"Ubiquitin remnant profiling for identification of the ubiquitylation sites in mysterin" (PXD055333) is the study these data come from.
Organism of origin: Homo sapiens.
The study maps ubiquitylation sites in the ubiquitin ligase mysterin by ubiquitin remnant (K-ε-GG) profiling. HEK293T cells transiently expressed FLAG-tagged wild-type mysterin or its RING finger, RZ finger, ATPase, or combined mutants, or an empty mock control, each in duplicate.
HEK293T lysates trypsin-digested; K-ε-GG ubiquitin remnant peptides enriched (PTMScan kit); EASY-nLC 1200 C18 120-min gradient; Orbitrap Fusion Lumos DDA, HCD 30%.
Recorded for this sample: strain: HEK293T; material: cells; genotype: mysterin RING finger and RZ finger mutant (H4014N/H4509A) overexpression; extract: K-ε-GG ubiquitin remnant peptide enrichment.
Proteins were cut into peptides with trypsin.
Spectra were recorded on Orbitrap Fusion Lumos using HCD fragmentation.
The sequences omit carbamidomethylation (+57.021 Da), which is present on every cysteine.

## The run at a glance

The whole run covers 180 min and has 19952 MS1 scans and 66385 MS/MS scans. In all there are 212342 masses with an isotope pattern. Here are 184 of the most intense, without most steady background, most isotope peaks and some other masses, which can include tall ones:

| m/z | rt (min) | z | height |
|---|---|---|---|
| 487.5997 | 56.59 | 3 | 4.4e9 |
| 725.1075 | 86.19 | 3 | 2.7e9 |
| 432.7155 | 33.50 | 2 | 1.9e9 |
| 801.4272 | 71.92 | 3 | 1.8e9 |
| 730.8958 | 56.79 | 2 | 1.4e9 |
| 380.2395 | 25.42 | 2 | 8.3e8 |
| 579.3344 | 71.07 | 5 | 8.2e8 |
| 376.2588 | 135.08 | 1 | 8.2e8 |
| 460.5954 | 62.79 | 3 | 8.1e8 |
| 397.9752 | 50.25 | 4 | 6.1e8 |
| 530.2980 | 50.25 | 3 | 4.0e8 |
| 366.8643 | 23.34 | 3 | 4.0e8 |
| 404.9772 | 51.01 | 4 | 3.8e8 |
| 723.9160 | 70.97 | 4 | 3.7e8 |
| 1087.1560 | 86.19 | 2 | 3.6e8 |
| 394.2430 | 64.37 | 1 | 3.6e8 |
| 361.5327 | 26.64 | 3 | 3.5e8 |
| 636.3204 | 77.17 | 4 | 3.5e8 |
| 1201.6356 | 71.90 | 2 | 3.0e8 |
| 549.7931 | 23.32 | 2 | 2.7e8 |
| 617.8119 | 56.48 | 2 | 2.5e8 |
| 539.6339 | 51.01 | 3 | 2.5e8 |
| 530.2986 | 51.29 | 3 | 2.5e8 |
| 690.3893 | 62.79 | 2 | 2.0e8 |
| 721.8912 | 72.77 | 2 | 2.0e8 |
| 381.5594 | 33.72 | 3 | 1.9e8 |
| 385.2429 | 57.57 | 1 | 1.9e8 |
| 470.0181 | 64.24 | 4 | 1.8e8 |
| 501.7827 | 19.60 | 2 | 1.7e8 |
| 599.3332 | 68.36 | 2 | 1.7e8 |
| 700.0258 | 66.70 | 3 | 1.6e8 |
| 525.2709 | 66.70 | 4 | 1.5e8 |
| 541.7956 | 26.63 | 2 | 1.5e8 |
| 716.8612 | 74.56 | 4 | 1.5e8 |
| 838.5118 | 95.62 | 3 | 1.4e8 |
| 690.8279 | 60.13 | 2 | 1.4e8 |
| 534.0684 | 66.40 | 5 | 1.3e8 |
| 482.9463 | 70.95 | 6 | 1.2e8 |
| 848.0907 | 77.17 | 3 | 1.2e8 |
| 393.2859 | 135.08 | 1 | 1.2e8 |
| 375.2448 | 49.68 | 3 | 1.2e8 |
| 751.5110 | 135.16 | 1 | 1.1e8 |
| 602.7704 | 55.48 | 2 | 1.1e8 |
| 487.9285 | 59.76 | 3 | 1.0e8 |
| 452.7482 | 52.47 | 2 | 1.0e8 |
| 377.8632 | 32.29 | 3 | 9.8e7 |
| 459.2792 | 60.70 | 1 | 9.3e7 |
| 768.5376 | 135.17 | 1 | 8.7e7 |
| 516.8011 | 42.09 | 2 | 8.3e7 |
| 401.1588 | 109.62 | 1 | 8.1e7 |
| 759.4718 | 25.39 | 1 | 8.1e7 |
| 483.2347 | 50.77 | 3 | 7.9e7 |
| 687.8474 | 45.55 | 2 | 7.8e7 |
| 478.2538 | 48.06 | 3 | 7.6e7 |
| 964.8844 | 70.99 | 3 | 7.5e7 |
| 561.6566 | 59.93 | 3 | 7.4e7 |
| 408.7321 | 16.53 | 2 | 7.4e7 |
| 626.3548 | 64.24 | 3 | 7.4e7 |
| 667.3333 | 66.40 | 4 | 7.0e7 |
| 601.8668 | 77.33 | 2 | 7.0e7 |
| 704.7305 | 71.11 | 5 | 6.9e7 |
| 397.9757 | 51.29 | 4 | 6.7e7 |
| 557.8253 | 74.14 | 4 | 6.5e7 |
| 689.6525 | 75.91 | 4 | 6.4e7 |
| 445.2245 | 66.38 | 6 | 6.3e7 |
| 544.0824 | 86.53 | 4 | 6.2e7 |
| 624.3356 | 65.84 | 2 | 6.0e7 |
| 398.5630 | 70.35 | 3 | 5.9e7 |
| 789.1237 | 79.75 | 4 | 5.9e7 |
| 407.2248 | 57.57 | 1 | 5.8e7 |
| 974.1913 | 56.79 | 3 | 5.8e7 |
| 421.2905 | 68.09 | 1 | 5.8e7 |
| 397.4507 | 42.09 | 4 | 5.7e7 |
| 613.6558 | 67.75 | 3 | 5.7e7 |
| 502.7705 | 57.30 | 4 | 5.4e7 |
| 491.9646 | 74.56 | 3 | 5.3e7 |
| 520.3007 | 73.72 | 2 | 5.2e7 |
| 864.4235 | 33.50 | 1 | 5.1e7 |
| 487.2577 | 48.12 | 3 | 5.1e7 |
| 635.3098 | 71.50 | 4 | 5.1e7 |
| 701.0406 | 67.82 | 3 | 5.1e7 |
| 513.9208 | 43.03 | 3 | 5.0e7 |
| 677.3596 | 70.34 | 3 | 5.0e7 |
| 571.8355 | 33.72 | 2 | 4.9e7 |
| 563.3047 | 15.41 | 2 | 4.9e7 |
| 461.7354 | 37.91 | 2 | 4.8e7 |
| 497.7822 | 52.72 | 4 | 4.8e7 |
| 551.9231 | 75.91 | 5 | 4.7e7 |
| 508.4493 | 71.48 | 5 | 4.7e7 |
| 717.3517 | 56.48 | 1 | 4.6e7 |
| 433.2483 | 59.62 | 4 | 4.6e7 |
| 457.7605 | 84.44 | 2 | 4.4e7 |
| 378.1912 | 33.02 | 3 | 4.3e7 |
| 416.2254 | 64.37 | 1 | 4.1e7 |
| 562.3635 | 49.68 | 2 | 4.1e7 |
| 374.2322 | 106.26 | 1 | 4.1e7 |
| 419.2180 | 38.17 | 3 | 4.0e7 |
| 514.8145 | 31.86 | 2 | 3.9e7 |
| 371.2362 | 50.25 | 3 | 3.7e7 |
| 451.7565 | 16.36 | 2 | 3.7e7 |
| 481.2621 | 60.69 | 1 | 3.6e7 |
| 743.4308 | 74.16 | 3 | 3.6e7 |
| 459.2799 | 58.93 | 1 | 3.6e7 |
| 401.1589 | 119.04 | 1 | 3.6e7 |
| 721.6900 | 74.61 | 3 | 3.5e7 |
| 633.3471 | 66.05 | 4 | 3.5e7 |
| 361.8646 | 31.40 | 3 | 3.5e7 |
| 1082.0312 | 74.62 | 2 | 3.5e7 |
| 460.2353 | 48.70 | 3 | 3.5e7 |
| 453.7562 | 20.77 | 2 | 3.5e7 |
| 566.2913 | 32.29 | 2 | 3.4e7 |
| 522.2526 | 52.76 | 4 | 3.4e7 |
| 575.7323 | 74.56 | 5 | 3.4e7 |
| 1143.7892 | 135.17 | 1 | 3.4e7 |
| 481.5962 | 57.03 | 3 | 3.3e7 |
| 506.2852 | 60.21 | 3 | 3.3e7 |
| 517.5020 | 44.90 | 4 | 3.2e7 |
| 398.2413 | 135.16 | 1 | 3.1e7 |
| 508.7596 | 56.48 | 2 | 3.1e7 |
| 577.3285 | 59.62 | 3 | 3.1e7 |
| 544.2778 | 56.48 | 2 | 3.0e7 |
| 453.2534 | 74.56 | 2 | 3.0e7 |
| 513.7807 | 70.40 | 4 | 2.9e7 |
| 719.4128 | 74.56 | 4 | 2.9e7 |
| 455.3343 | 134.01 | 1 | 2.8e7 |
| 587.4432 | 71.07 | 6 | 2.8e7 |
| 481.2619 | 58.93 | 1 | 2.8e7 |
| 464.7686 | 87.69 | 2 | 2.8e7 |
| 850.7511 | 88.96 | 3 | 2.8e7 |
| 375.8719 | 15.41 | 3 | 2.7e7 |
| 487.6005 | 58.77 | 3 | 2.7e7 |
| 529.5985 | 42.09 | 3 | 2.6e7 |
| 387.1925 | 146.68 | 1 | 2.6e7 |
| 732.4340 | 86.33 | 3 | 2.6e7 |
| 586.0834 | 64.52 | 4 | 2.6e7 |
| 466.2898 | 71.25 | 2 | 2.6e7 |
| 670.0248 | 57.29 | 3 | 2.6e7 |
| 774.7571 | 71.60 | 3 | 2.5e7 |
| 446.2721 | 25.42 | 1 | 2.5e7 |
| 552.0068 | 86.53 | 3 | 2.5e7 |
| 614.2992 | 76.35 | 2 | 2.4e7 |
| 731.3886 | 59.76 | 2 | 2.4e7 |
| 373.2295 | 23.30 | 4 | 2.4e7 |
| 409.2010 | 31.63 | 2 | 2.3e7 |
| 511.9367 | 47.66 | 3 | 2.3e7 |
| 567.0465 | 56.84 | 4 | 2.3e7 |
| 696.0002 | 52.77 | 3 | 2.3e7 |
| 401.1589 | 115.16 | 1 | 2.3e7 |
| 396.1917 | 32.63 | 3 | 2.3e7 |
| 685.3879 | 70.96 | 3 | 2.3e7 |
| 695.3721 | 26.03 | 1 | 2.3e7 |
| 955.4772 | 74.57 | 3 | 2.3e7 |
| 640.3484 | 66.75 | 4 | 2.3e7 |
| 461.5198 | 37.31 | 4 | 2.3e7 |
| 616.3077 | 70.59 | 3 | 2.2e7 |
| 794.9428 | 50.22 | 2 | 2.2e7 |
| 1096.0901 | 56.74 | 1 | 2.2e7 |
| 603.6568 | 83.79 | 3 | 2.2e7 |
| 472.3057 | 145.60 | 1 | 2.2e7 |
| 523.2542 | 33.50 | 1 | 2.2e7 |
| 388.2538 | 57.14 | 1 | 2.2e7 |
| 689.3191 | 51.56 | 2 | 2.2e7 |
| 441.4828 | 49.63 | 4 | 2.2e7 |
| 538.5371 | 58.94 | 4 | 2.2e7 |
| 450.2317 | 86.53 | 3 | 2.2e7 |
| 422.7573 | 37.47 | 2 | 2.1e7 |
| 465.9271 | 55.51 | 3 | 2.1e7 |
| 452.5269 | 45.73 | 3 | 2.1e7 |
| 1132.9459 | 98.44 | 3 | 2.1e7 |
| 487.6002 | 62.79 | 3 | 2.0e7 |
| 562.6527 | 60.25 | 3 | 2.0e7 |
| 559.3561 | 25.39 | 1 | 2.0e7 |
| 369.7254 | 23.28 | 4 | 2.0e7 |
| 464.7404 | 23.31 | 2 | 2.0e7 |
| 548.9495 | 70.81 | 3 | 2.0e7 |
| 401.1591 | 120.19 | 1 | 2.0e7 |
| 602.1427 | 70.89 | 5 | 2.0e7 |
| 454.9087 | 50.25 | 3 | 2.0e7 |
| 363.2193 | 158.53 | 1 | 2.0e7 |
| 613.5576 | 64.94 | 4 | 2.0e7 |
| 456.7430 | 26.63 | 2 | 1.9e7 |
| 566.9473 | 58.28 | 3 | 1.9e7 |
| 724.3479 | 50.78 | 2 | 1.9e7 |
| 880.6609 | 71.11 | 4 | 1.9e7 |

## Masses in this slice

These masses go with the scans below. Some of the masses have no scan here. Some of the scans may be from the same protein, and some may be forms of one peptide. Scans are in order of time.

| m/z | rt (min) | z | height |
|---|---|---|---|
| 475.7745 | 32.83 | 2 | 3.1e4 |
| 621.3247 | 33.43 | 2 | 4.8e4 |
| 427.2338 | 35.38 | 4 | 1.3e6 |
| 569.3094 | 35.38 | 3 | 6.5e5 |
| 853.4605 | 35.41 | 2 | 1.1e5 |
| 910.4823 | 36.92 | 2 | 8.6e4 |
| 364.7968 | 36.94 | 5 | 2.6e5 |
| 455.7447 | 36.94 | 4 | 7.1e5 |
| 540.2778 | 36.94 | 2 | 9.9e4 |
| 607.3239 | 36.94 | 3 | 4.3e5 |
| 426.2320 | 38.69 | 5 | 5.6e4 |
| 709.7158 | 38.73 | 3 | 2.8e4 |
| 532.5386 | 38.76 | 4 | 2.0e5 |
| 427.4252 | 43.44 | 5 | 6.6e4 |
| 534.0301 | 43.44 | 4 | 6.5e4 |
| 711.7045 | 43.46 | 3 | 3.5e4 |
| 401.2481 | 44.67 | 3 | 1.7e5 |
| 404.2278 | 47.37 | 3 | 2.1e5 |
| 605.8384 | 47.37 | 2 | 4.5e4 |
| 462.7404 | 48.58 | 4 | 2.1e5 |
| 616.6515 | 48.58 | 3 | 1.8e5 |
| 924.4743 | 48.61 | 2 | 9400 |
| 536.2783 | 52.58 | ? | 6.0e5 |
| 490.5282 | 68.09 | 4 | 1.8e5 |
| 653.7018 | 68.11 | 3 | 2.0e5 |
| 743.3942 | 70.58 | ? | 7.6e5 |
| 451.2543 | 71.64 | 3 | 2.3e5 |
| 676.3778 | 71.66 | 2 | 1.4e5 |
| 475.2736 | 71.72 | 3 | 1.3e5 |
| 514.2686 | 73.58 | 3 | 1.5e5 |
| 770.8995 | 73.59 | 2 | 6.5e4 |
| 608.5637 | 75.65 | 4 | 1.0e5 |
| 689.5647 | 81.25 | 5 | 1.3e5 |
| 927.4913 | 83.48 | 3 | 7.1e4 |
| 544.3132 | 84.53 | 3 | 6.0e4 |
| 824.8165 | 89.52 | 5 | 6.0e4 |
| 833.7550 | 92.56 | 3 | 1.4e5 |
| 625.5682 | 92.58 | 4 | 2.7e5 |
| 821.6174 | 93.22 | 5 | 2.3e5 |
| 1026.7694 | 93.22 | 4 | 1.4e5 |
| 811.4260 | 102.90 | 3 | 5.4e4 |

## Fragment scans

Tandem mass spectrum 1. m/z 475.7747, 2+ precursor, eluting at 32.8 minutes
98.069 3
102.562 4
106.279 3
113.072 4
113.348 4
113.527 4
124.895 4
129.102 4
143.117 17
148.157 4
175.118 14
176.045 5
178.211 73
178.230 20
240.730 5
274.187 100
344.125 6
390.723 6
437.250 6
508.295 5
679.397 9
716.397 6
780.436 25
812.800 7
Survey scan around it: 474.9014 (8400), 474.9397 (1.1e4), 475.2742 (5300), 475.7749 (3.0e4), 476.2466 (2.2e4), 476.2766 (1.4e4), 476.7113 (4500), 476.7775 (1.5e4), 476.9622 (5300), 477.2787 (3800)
Interpretation: TVK[+114.0429]AYVR (0.98)
Explained peaks: 175.118 [y1 +R] | 274.187 [y2 +V] | 437.250 [y3 +Y] | 508.295 [y4 +A]

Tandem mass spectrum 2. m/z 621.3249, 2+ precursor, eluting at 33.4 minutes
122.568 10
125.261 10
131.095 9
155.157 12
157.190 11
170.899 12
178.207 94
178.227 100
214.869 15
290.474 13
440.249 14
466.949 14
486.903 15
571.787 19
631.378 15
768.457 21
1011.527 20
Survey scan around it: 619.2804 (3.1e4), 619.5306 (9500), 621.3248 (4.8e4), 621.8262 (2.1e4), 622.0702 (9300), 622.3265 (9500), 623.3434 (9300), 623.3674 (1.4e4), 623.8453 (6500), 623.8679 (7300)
Interpretation: VMDQHK[+114.0429]LTR (0.99)
Explained peaks: 631.378 [y4] | 768.457 [y5 +H] | 1011.527 [y7 +DQ] | 571.787 [y8++ +M] | 440.249 [y6-NH3++]

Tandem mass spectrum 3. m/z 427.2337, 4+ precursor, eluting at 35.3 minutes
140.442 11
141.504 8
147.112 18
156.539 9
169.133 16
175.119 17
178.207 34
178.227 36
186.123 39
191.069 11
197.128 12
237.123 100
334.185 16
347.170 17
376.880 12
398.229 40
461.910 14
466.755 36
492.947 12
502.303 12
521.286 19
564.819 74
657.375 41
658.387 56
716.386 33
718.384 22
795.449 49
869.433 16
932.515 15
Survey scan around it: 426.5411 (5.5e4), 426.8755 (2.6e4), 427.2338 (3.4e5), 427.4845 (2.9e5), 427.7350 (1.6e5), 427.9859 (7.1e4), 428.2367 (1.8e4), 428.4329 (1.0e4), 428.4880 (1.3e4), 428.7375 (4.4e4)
Interpretation: GATYGKPVHHGVNQLK (0.99)
Explained peaks: 147.112 [y1 +K] | 502.303 [y4 +NQL] | 658.387 [y6 +GV] | 795.449 [y7 +H] | 398.229 [y7++] | 932.515 [y8 +H] | 466.755 [y8++] | 564.819 [y10++ +PV] | 376.880 [y10+++] | 657.375 [y12++ +GK] | 492.947 [y13+++ +Y] | 169.133 [int PV-CO] | 186.123 [int GK] | 197.128 [int PV]

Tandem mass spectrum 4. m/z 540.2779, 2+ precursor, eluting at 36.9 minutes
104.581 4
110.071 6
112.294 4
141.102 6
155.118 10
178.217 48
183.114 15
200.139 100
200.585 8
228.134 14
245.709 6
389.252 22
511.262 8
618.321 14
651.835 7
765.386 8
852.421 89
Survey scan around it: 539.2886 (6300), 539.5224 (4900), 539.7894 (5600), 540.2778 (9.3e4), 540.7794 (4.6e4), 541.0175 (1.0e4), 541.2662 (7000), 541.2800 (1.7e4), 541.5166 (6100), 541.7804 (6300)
Interpretation: NISFNDK[+114.0429]K (0.80) or NISFNDKK[+114.0429] (0.20)
Explained peaks (top candidate): 389.252 [y2 +K[+114.0429]K] | 618.321 [y4 +ND] | 765.386 [y5 +F] | 852.421 [y6 +S] | 228.134 [b2 +NI] | 200.139 [a2]

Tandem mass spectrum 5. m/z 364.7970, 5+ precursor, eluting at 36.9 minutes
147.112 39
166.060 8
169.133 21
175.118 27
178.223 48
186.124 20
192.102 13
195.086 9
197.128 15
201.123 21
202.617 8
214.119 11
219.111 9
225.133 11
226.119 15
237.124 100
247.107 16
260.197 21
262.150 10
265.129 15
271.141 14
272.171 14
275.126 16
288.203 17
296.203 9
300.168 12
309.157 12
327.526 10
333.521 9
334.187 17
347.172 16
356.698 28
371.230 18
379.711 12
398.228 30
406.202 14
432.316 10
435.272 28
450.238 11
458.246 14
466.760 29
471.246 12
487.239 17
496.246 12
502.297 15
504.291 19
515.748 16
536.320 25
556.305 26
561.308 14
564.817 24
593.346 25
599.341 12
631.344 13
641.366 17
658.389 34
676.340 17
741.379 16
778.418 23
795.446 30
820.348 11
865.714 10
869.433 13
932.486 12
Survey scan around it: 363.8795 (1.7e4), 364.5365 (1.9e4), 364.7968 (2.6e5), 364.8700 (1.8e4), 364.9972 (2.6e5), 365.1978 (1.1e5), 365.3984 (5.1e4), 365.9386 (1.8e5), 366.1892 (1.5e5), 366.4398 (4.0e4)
Against scan 3, this peptide measures about 114.04 Da heavier. The peaks in common include scan 3's y1, y4, y6, y7, y7++, y8++ and y10++.
Interpretation: GATYGK[+114.0429]PVHHGVNQLK (0.90)
Explained peaks: 147.112 [y1 +K] | 260.197 [y2 +L] | 502.297 [y4 +NQ] | 658.389 [y6 +GV] | 795.446 [y7 +H] | 398.228 [y7++] | 466.760 [y8++ +H] | 564.817 [y10++ +PV] | 371.230 [y3-NH3] | 641.366 [y6-NH3] | 778.418 [y7-NH3] | 458.246 [y8-NH3++] | 556.305 [y10-NH3++] | 271.141 [int GVN] | 334.187 [int PVH] | 471.246 [int PVHH]

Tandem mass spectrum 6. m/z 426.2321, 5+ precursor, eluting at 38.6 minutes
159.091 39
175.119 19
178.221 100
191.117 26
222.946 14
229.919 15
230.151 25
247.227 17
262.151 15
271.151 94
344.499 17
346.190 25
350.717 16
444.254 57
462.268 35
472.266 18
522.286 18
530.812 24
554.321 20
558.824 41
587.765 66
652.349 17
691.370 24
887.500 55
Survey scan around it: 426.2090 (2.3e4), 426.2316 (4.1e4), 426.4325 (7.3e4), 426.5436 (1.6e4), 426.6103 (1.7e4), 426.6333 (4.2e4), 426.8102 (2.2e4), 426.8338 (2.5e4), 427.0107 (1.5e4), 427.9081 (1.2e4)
Interpretation: RNPDTQWITKPVHK[+114.0429]HR (0.90)
Explained peaks: 175.119 [y1 +R] | 554.321 [y3 +K[+114.0429]H] | 691.370 [y4 +H] | 346.190 [y4++] | 887.500 [y6 +PV] | 444.254 [y6++] | 558.824 [y8++ +TK] | 271.151 [b2 +RN] | 230.151 [int TK] | 159.091 [imm W]

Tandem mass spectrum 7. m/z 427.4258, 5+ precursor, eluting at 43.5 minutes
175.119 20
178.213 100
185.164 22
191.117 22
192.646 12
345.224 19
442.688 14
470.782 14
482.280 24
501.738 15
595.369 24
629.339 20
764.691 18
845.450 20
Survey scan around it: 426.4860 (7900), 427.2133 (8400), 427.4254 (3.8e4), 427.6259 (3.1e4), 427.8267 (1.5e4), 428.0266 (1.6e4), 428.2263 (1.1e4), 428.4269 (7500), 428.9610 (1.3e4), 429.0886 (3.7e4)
Interpretation: VIACQK[+114.0429]TAHDSNVLHVAR (0.90)
Explained peaks: 175.119 [y1 +R] | 345.224 [y3 +VA] | 482.280 [y4 +H] | 595.369 [y5 +L] | 845.450 [y14++] | 185.164 [a2]

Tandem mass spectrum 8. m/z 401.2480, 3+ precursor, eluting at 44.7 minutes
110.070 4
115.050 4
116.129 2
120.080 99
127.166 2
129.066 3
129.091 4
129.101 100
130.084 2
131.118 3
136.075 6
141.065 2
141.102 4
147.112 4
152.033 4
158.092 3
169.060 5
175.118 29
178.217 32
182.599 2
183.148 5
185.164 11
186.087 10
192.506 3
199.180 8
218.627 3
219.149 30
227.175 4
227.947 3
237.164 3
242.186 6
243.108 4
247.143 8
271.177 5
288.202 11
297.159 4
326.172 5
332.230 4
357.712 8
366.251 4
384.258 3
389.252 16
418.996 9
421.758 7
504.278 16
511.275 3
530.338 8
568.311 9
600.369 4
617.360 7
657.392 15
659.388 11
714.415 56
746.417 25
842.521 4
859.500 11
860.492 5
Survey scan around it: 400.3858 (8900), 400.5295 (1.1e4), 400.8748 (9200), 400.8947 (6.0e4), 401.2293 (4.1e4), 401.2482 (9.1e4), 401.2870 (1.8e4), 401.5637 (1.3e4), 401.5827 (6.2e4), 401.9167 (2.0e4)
Interpretation: FVIKPIDK[+114.0429]K (0.99)
Explained peaks: 147.112 [y1 +K] | 389.252 [y2 +K[+114.0429]] | 504.278 [y3 +D] | 617.360 [y4 +I] | 714.415 [y5 +P] | 357.712 [y5++] | 842.521 [y6 +K] | 421.758 [y6++] | 247.143 [b2 +FV] | 129.101 [y1-H2O] | 130.084 [y1-NH3] | 219.149 [a2] | 332.230 [a3] | 326.172 [int PID] | 568.311 [int PIDK[+114.0429]] | 120.080 [imm F]

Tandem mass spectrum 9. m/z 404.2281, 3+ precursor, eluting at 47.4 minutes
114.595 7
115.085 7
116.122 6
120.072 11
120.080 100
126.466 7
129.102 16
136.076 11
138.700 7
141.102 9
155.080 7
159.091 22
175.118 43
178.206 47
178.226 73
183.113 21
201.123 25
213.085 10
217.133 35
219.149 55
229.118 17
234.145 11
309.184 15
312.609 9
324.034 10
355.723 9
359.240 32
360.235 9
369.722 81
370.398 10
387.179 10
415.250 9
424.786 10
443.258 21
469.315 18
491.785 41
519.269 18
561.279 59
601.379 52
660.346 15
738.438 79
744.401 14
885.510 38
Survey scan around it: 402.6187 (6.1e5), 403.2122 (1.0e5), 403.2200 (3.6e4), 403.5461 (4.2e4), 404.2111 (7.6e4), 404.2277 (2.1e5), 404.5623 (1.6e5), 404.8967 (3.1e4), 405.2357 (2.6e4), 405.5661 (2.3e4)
Interpretation: IDPFHK[+114.0429]AIR (0.99)
Explained peaks: 175.118 [y1 +R] | 359.240 [y3 +AI] | 601.379 [y4 +K[+114.0429]] | 738.438 [y5 +H] | 369.722 [y5++] | 885.510 [y6 +F] | 443.258 [y6++] | 491.785 [y7++ +P] | 229.118 [b2 +ID] | 201.123 [a2] | 120.080 [imm F]

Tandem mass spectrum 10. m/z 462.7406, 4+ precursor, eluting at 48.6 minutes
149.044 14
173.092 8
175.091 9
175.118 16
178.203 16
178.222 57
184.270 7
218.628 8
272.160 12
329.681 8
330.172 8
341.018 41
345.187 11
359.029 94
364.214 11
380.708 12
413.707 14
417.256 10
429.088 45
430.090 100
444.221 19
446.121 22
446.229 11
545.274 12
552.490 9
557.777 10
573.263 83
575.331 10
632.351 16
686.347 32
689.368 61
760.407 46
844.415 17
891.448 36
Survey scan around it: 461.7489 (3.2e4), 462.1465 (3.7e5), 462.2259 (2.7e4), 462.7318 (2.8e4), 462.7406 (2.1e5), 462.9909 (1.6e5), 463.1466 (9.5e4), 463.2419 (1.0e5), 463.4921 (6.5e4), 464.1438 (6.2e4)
Interpretation: TRGEELTGLMAGSQK[+114.0429]R (0.99)
Explained peaks: 175.118 [y1 +R] | 417.256 [y2 +K[+114.0429]] | 632.351 [y4 +SQ] | 689.368 [y5 +G] | 345.187 [y5++] | 760.407 [y6 +A] | 380.708 [y6++] | 891.448 [y7 +M] | 446.229 [y7++] | 444.221 [b4] | 573.263 [b5 +E] | 686.347 [b6 +L] | 844.415 [b8 +TG] | 413.707 [b8-H2O++] | 272.160 [int LTG]

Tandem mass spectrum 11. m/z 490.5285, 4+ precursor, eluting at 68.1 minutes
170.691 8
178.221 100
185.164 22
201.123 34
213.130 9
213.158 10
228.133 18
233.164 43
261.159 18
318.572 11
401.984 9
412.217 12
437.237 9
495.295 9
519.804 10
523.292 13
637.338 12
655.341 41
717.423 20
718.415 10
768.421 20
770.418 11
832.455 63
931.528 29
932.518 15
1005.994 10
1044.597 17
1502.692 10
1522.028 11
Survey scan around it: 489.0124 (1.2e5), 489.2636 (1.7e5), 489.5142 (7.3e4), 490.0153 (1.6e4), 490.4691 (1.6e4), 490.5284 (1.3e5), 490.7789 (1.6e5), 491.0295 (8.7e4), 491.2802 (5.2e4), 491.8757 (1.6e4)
Interpretation: DLKPSNIFLVDTK[+114.0429]QVK (0.85)
Explained peaks: 717.423 [y5] | 832.455 [y6 +D] | 931.528 [y7 +V] | 1044.597 [y8 +L] | 655.341 [b6] | 768.421 [b7 +I] | 437.237 [b4-NH3] | 523.292 [b5-H2O] | 637.338 [b6-H2O] | 201.123 [a2] | 185.164 [int LV-CO] | 213.158 [int LV] | 228.133 [int NI] | 233.164 [int IF-CO] | 261.159 [int IF] | 412.217 [int PSNI]

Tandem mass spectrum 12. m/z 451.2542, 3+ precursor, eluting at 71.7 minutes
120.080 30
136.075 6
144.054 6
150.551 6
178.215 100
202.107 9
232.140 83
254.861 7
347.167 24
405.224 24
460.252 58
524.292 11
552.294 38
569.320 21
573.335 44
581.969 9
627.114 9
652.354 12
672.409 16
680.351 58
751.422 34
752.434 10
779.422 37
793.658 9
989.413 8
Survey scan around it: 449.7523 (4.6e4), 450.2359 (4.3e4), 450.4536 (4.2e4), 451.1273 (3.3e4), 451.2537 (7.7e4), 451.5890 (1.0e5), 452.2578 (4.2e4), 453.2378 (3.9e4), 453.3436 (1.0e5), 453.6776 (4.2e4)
Interpretation: RFTFQVIIDGR (0.99)
Explained peaks: 232.140 [y2 +GR] | 347.167 [y3 +D] | 460.252 [y4 +I] | 573.335 [y5 +I] | 672.409 [y6 +V] | 405.224 [b3 +RFT] | 552.294 [b4 +F] | 680.351 [b5 +Q] | 779.422 [b6 +V] | 652.354 [a5] | 751.422 [a6] | 120.080 [imm F]

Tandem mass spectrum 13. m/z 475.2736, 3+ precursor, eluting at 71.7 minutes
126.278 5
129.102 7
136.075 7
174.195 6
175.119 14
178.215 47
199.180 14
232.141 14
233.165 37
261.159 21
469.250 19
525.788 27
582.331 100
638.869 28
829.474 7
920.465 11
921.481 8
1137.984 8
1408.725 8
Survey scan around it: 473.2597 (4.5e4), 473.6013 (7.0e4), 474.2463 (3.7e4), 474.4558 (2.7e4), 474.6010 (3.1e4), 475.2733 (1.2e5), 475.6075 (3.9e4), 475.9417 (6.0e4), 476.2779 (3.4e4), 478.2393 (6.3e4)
Interpretation: FLLLSINRYER (0.99)
Explained peaks: 175.119 [y1 +R] | 469.250 [y7++] | 525.788 [y8++ +L] | 582.331 [y9++ +L] | 638.869 [y10++ +L] | 261.159 [b2 +FL] | 920.465 [y7-NH3] | 233.165 [a2] | 136.075 [imm Y]

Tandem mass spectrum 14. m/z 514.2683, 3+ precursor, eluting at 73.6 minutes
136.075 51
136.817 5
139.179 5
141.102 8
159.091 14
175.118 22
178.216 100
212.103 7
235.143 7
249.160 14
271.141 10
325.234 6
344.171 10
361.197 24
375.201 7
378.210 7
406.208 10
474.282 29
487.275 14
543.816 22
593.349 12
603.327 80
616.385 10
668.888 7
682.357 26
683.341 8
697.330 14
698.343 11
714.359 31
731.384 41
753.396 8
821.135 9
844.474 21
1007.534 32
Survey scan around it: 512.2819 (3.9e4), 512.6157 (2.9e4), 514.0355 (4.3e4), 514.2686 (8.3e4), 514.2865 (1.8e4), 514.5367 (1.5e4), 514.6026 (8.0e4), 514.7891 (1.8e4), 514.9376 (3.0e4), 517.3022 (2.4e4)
Interpretation: GAYK[+114.0429]YIQELWR (0.99)
Explained peaks: 175.118 [y1 +R] | 361.197 [y2 +W] | 474.282 [y3 +L] | 603.327 [y4 +E] | 731.384 [y5 +Q] | 844.474 [y6 +I] | 1007.534 [y7 +Y] | 697.330 [b5] | 344.171 [y2-NH3] | 714.359 [y5-NH3] | 406.208 [int YK[+114.0429]] | 682.357 [int YK[+114.0429]YI] | 136.075 [imm Y] | 159.091 [imm W]

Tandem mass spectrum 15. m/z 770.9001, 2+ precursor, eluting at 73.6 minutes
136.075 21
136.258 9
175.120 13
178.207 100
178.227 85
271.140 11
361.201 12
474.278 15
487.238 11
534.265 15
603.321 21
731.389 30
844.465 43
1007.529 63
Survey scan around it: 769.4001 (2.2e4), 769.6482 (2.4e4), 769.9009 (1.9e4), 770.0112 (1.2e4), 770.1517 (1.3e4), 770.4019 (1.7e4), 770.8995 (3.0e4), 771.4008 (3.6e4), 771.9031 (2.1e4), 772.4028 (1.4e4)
The same neutral mass as scan 14, at another charge and at about the same time. Shared peaks include that scan's y1, y2, y3, y4, y5, y6 and y7.
Interpretation: GAYK[+114.0429]YIQELWR (0.99)
Explained peaks: 175.120 [y1 +R] | 361.201 [y2 +W] | 474.278 [y3 +L] | 603.321 [y4 +E] | 731.389 [y5 +Q] | 844.465 [y6 +I] | 1007.529 [y7 +Y] | 534.265 [b4] | 136.075 [imm Y]

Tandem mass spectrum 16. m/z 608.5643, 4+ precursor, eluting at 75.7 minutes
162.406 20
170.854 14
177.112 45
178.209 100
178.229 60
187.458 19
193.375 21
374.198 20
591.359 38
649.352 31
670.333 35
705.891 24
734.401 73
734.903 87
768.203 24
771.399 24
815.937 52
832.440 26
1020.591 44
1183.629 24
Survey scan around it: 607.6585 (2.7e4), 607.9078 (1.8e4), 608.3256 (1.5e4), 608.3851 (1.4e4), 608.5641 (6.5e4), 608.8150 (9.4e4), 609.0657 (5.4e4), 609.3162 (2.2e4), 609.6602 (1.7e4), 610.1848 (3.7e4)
Interpretation: IAQDLEMYGINYFEIKNK[+114.0429]K (0.50) or IAQDLEMYGINYFEIK[+114.0429]NKK (0.35)
Explained peaks (top candidate): 1020.591 [y7] | 1183.629 [y8 +Y] | 649.352 [y9++ +N] | 705.891 [y10++ +I] | 734.401 [y11++ +G] | 815.937 [y12++ +Y] | 670.333 [b6] | 734.903 [y11++ 13C]

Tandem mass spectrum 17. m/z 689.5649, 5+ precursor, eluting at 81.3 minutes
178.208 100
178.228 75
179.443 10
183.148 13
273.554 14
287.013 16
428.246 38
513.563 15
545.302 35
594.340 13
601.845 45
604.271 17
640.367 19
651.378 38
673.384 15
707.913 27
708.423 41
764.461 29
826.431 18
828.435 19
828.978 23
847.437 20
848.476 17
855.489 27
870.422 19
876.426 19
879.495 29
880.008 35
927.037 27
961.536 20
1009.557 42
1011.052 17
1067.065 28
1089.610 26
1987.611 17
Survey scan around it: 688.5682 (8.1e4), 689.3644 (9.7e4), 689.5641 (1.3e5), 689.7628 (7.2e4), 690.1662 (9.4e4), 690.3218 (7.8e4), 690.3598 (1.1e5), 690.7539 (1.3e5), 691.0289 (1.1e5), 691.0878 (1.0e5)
Interpretation: SPLQTIGEEQTQNPYTELLVLK[+114.0429]AHHDIVR (0.90)
Explained peaks: 847.437 [y7] | 1089.610 [y8 +K[+114.0429]] | 545.302 [y8++] | 601.845 [y9++ +L] | 651.378 [y10++ +V] | 707.913 [y11++ +L] | 764.461 [y12++ +L] | 828.978 [y13++ +E] | 879.495 [y14++ +T] | 1009.557 [y16++ +PY] | 673.384 [y16+++] | 640.367 [b6] | 826.431 [b8 +GE]

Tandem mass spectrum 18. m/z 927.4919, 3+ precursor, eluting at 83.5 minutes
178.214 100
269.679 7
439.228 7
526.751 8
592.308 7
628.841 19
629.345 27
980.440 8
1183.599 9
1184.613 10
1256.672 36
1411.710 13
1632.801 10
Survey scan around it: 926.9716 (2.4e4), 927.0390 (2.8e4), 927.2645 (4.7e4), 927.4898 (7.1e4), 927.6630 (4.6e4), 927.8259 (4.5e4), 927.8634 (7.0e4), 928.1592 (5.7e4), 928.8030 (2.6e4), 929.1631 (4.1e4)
Interpretation: TSHLSDTGISALVEIPK[+114.0429]NCVVAAVGK (0.60)
Explained peaks: 1256.672 [y11] | 628.841 [y11++] | 439.228 [b4] | 1183.599 [b12] | 592.308 [b12++] | 1411.710 [b14 +VE] | 526.751 [b11-H2O++] | 629.345 [y11++ 13C]

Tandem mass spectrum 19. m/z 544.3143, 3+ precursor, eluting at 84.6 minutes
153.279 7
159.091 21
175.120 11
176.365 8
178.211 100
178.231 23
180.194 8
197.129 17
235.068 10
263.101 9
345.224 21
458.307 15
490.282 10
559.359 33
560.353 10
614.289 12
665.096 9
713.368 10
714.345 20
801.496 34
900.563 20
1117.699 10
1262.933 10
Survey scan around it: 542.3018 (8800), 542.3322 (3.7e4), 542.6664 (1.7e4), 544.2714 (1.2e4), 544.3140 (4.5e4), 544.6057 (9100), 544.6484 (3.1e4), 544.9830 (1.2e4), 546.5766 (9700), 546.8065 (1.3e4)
Interpretation: QLFDQVVK[+114.0429]TIGLR (0.99)
Explained peaks: 175.120 [y1 +R] | 345.224 [y3 +GL] | 458.307 [y4 +I] | 559.359 [y5 +T] | 801.496 [y6 +K[+114.0429]] | 900.563 [y7 +V] | 614.289 [b5-H2O] | 713.368 [b6-H2O] | 714.345 [b6-NH3] | 263.101 [int FD]

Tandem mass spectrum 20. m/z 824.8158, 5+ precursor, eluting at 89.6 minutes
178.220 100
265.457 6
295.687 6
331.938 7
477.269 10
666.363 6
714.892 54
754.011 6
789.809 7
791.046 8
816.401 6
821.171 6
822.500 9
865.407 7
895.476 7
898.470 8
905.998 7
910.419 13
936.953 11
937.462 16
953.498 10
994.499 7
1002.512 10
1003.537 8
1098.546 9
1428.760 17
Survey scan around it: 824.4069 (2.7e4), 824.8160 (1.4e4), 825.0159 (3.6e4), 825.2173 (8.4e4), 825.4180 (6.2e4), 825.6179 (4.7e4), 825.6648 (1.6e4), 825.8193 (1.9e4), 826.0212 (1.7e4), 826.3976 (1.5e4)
Interpretation: TGTQM[+15.9949]PIYVTGITNHQNPFSFGNAVPGLTFHWSVTKR (0.60)
Explained peaks: 295.687 [y5++] | 666.363 [y11++] | 1428.760 [y12 +P] | 714.892 [y12++] | 1002.512 [y18++] | 936.953 [b17++] | 895.476 [y7-H2O] | 477.269 [int IYVT] | 937.462 [b17++ 13C]

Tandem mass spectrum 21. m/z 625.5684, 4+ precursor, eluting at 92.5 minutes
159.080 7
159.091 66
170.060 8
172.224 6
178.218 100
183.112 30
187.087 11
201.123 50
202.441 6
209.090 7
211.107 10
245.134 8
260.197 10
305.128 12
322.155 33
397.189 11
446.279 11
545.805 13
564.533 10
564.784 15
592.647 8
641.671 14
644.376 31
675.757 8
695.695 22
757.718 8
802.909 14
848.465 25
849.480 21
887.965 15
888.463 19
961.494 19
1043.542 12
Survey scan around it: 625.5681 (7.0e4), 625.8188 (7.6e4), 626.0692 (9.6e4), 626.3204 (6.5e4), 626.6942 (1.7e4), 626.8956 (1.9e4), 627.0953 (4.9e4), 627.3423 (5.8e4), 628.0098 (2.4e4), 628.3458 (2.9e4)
Interpretation: EVWYFGLHYVDNKGFPTWLK (0.99)
Explained peaks: 260.197 [y2 +LK] | 446.279 [y3 +W] | 644.376 [y5 +PT] | 848.465 [y7 +GF] | 545.805 [y9++ +NK] | 802.909 [y13++] | 887.965 [y15++ +GL] | 961.494 [y16++ +F] | 695.695 [y17+++ +Y] | 757.718 [y18+++ +W] | 211.107 [b2-H2O] | 397.189 [b3-H2O] | 201.123 [a2] | 159.091 [imm W] | 888.463 [y15++ 13C]

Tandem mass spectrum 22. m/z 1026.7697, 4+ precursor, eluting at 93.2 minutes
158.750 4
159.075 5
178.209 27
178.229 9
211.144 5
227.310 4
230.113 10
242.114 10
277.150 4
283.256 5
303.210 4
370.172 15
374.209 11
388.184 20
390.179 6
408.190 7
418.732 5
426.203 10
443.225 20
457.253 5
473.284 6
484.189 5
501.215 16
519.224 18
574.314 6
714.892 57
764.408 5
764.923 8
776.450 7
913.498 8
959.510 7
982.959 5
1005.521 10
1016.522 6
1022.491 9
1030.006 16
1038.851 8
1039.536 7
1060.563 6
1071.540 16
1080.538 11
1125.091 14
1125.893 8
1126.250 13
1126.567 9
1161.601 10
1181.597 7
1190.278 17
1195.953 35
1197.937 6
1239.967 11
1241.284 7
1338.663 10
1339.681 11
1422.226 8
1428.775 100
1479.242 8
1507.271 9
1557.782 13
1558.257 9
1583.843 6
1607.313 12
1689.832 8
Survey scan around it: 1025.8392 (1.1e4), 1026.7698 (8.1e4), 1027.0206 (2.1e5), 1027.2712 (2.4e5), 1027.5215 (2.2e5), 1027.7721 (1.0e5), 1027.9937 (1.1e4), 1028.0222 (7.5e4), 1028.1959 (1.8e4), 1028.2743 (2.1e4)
Interpretation: TGTQMPIYVTGITNHQNPFSFGNAVPGLTFHWSVTKR (0.90)
Explained peaks: 303.210 [y2 +KR] | 776.450 [y6] | 913.498 [y7 +H] | 457.253 [y7++] | 1060.563 [y8 +F] | 1161.601 [y9 +T] | 1428.775 [y12 +PGL] | 714.892 [y12++] | 1181.597 [y21++] | 1071.540 [y29+++] | 1125.893 [y30+++ +Y] | 1195.953 [y32+++ +PI] | 159.075 [b2 +TG] | 388.184 [b4 +TQ] | 519.224 [b5 +M] | 1338.663 [b25++] | 242.114 [b3-H2O] | 370.172 [b4-H2O] | 501.215 [b5-H2O] | 211.144 [int PI] | 230.113 [int TQ] | 374.209 [int PIY] | 390.179 [int FGNA]

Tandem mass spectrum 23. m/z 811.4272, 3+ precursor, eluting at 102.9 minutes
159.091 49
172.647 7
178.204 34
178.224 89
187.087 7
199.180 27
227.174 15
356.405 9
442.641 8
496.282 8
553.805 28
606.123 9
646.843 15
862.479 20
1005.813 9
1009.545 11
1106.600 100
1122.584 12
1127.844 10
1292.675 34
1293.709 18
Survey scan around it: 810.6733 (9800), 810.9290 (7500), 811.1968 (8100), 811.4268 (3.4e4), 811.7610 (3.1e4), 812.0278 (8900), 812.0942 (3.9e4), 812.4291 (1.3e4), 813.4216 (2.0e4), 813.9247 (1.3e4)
Interpretation: LLTELESPAWWPFSSK[+114.0429]LWK (0.80) or LLTELESPAWWPFSSKLWK[+114.0429] (0.05)
Explained peaks (top candidate): 862.479 [y6] | 1009.545 [y7 +F] | 1106.600 [y8 +P] | 553.805 [y8++] | 1292.675 [y9 +W] | 646.843 [y9++] | 227.174 [b2 +LL] | 1122.584 [b10-H2O] | 199.180 [a2] | 159.091 [imm W]

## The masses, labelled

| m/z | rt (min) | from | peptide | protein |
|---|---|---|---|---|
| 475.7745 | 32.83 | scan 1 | TVK[+114.0429]AYVR | NUP210 |
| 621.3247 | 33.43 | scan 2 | VMDQHK[+114.0429]LTR | EZR |
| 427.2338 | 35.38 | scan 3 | GATYGKPVHHGVNQLK | RPL15 |
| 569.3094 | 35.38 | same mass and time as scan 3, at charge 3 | GATYGKPVHHGVNQLK | RPL15 |
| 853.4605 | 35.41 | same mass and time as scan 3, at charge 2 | GATYGKPVHHGVNQLK | RPL15 |
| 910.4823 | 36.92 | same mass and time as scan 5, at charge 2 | GATYGK[+114.0429]PVHHGVNQLK | RPL15 |
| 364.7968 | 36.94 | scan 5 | GATYGK[+114.0429]PVHHGVNQLK | RPL15 |
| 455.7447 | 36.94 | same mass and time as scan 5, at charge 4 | GATYGK[+114.0429]PVHHGVNQLK | RPL15 |
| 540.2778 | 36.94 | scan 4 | NISFNDK[+114.0429]K (site uncertain) | EZR (or a close relative) |
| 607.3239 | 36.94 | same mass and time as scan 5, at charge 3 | GATYGK[+114.0429]PVHHGVNQLK | RPL15 |
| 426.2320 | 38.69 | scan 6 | RNPDTQWITKPVHK[+114.0429]HR | RPL15 |
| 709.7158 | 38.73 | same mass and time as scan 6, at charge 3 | RNPDTQWITKPVHK[+114.0429]HR | RPL15 |
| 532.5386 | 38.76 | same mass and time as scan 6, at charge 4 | RNPDTQWITKPVHK[+114.0429]HR | RPL15 |
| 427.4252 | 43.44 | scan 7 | VIACQK[+114.0429]TAHDSNVLHVAR | WDR41 |
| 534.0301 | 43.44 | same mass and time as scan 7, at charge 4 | VIACQK[+114.0429]TAHDSNVLHVAR | WDR41 |
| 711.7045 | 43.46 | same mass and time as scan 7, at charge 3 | VIACQK[+114.0429]TAHDSNVLHVAR | WDR41 |
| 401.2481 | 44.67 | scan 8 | FVIKPIDK[+114.0429]K | EZR (or a close relative) |
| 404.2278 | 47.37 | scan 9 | IDPFHK[+114.0429]AIR | RPL15 |
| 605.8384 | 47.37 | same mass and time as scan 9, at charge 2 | IDPFHK[+114.0429]AIR | RPL15 |
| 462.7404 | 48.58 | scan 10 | TRGEELTGLMAGSQK[+114.0429]R | SNAP47 |
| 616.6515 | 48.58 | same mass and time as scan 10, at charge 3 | TRGEELTGLMAGSQK[+114.0429]R | SNAP47 |
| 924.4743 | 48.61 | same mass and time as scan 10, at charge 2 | TRGEELTGLMAGSQK[+114.0429]R | SNAP47 |
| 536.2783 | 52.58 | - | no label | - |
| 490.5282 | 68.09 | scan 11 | DLKPSNIFLVDTK[+114.0429]QVK | EIF2AK2 |
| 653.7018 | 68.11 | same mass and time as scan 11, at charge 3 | DLKPSNIFLVDTK[+114.0429]QVK | EIF2AK2 |
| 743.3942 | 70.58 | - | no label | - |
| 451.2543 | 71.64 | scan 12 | RFTFQVIIDGR | EIF2AK2 |
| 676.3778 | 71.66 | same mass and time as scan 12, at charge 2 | RFTFQVIIDGR | EIF2AK2 |
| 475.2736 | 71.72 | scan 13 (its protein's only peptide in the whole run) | FLLLSINRYER | ALG2 (rests on one peptide) |
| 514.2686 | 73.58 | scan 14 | GAYK[+114.0429]YIQELWR | RPL15 |
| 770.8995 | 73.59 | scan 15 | GAYK[+114.0429]YIQELWR | RPL15 |
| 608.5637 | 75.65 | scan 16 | IAQDLEMYGINYFEIKNK[+114.0429]K (site uncertain) | EZR |
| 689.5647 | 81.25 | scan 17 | SPLQTIGEEQTQNPYTELLVLK[+114.0429]AHHDIVR | WDR41 |
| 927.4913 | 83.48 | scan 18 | TSHLSDTGISALVEIPK[+114.0429]NCVVAAVGK (uncertain) | WDR41, if the peptide is right |
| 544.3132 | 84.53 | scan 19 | QLFDQVVK[+114.0429]TIGLR | EZR (or a close relative) |
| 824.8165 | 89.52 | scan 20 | TGTQM[+15.9949]PIYVTGITNHQNPFSFGNAVPGLTFHWSVTKR (uncertain) | NUP210, if the peptide is right |
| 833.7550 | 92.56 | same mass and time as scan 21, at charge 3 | EVWYFGLHYVDNKGFPTWLK | EZR |
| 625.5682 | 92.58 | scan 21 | EVWYFGLHYVDNKGFPTWLK | EZR |
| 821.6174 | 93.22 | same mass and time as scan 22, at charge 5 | TGTQMPIYVTGITNHQNPFSFGNAVPGLTFHWSVTKR | NUP210 |
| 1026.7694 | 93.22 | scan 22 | TGTQMPIYVTGITNHQNPFSFGNAVPGLTFHWSVTKR | NUP210 |
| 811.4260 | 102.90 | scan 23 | LLTELESPAWWPFSSK[+114.0429]LWK (site uncertain) | SNAP47 |

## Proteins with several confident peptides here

- Scans 1 and 22: 2 peptides of Nuclear pore membrane glycoprotein 210 (NUP210, Q8TEM1). These scans cover residues 994-1000 and 1181-1217 of its 1887 residues. Scan 20 may belong here too.
- Scans 2, 4, 8, 16, 19 and 21: 6 peptides of Ezrin (EZR, P15311). These scans cover residues 28-60, 157-165, 194-212 and 247-263 of its 586 residues. 3 of the peptides could also come from a close relative.
- Scans 3, 5, 6, 9, 14 and 15: 4 peptides of Large ribosomal subunit protein eL15 (RPL15, P61313). These scans cover residues 2-12, 78-93 and 135-159 of its 204 residues.
- Scans 7 and 17: 2 peptides of WD repeat-containing protein 41 (WDR41, Q9HAD4). These scans cover residues 19-47 and 314-331 of its 459 residues. Scan 18 may belong here too.
- Scans 10 and 23: 2 peptides of Synaptosomal-associated protein 47 (SNAP47, Q5SQN1). These scans cover residues 162-177 and 212-230 of its 464 residues.
- Scans 11 and 12: 2 peptides of Interferon-induced, double-stranded RNA-activated protein kinase (EIF2AK2, P19525). These scans cover residues 40-50 and 414-429 of its 551 residues.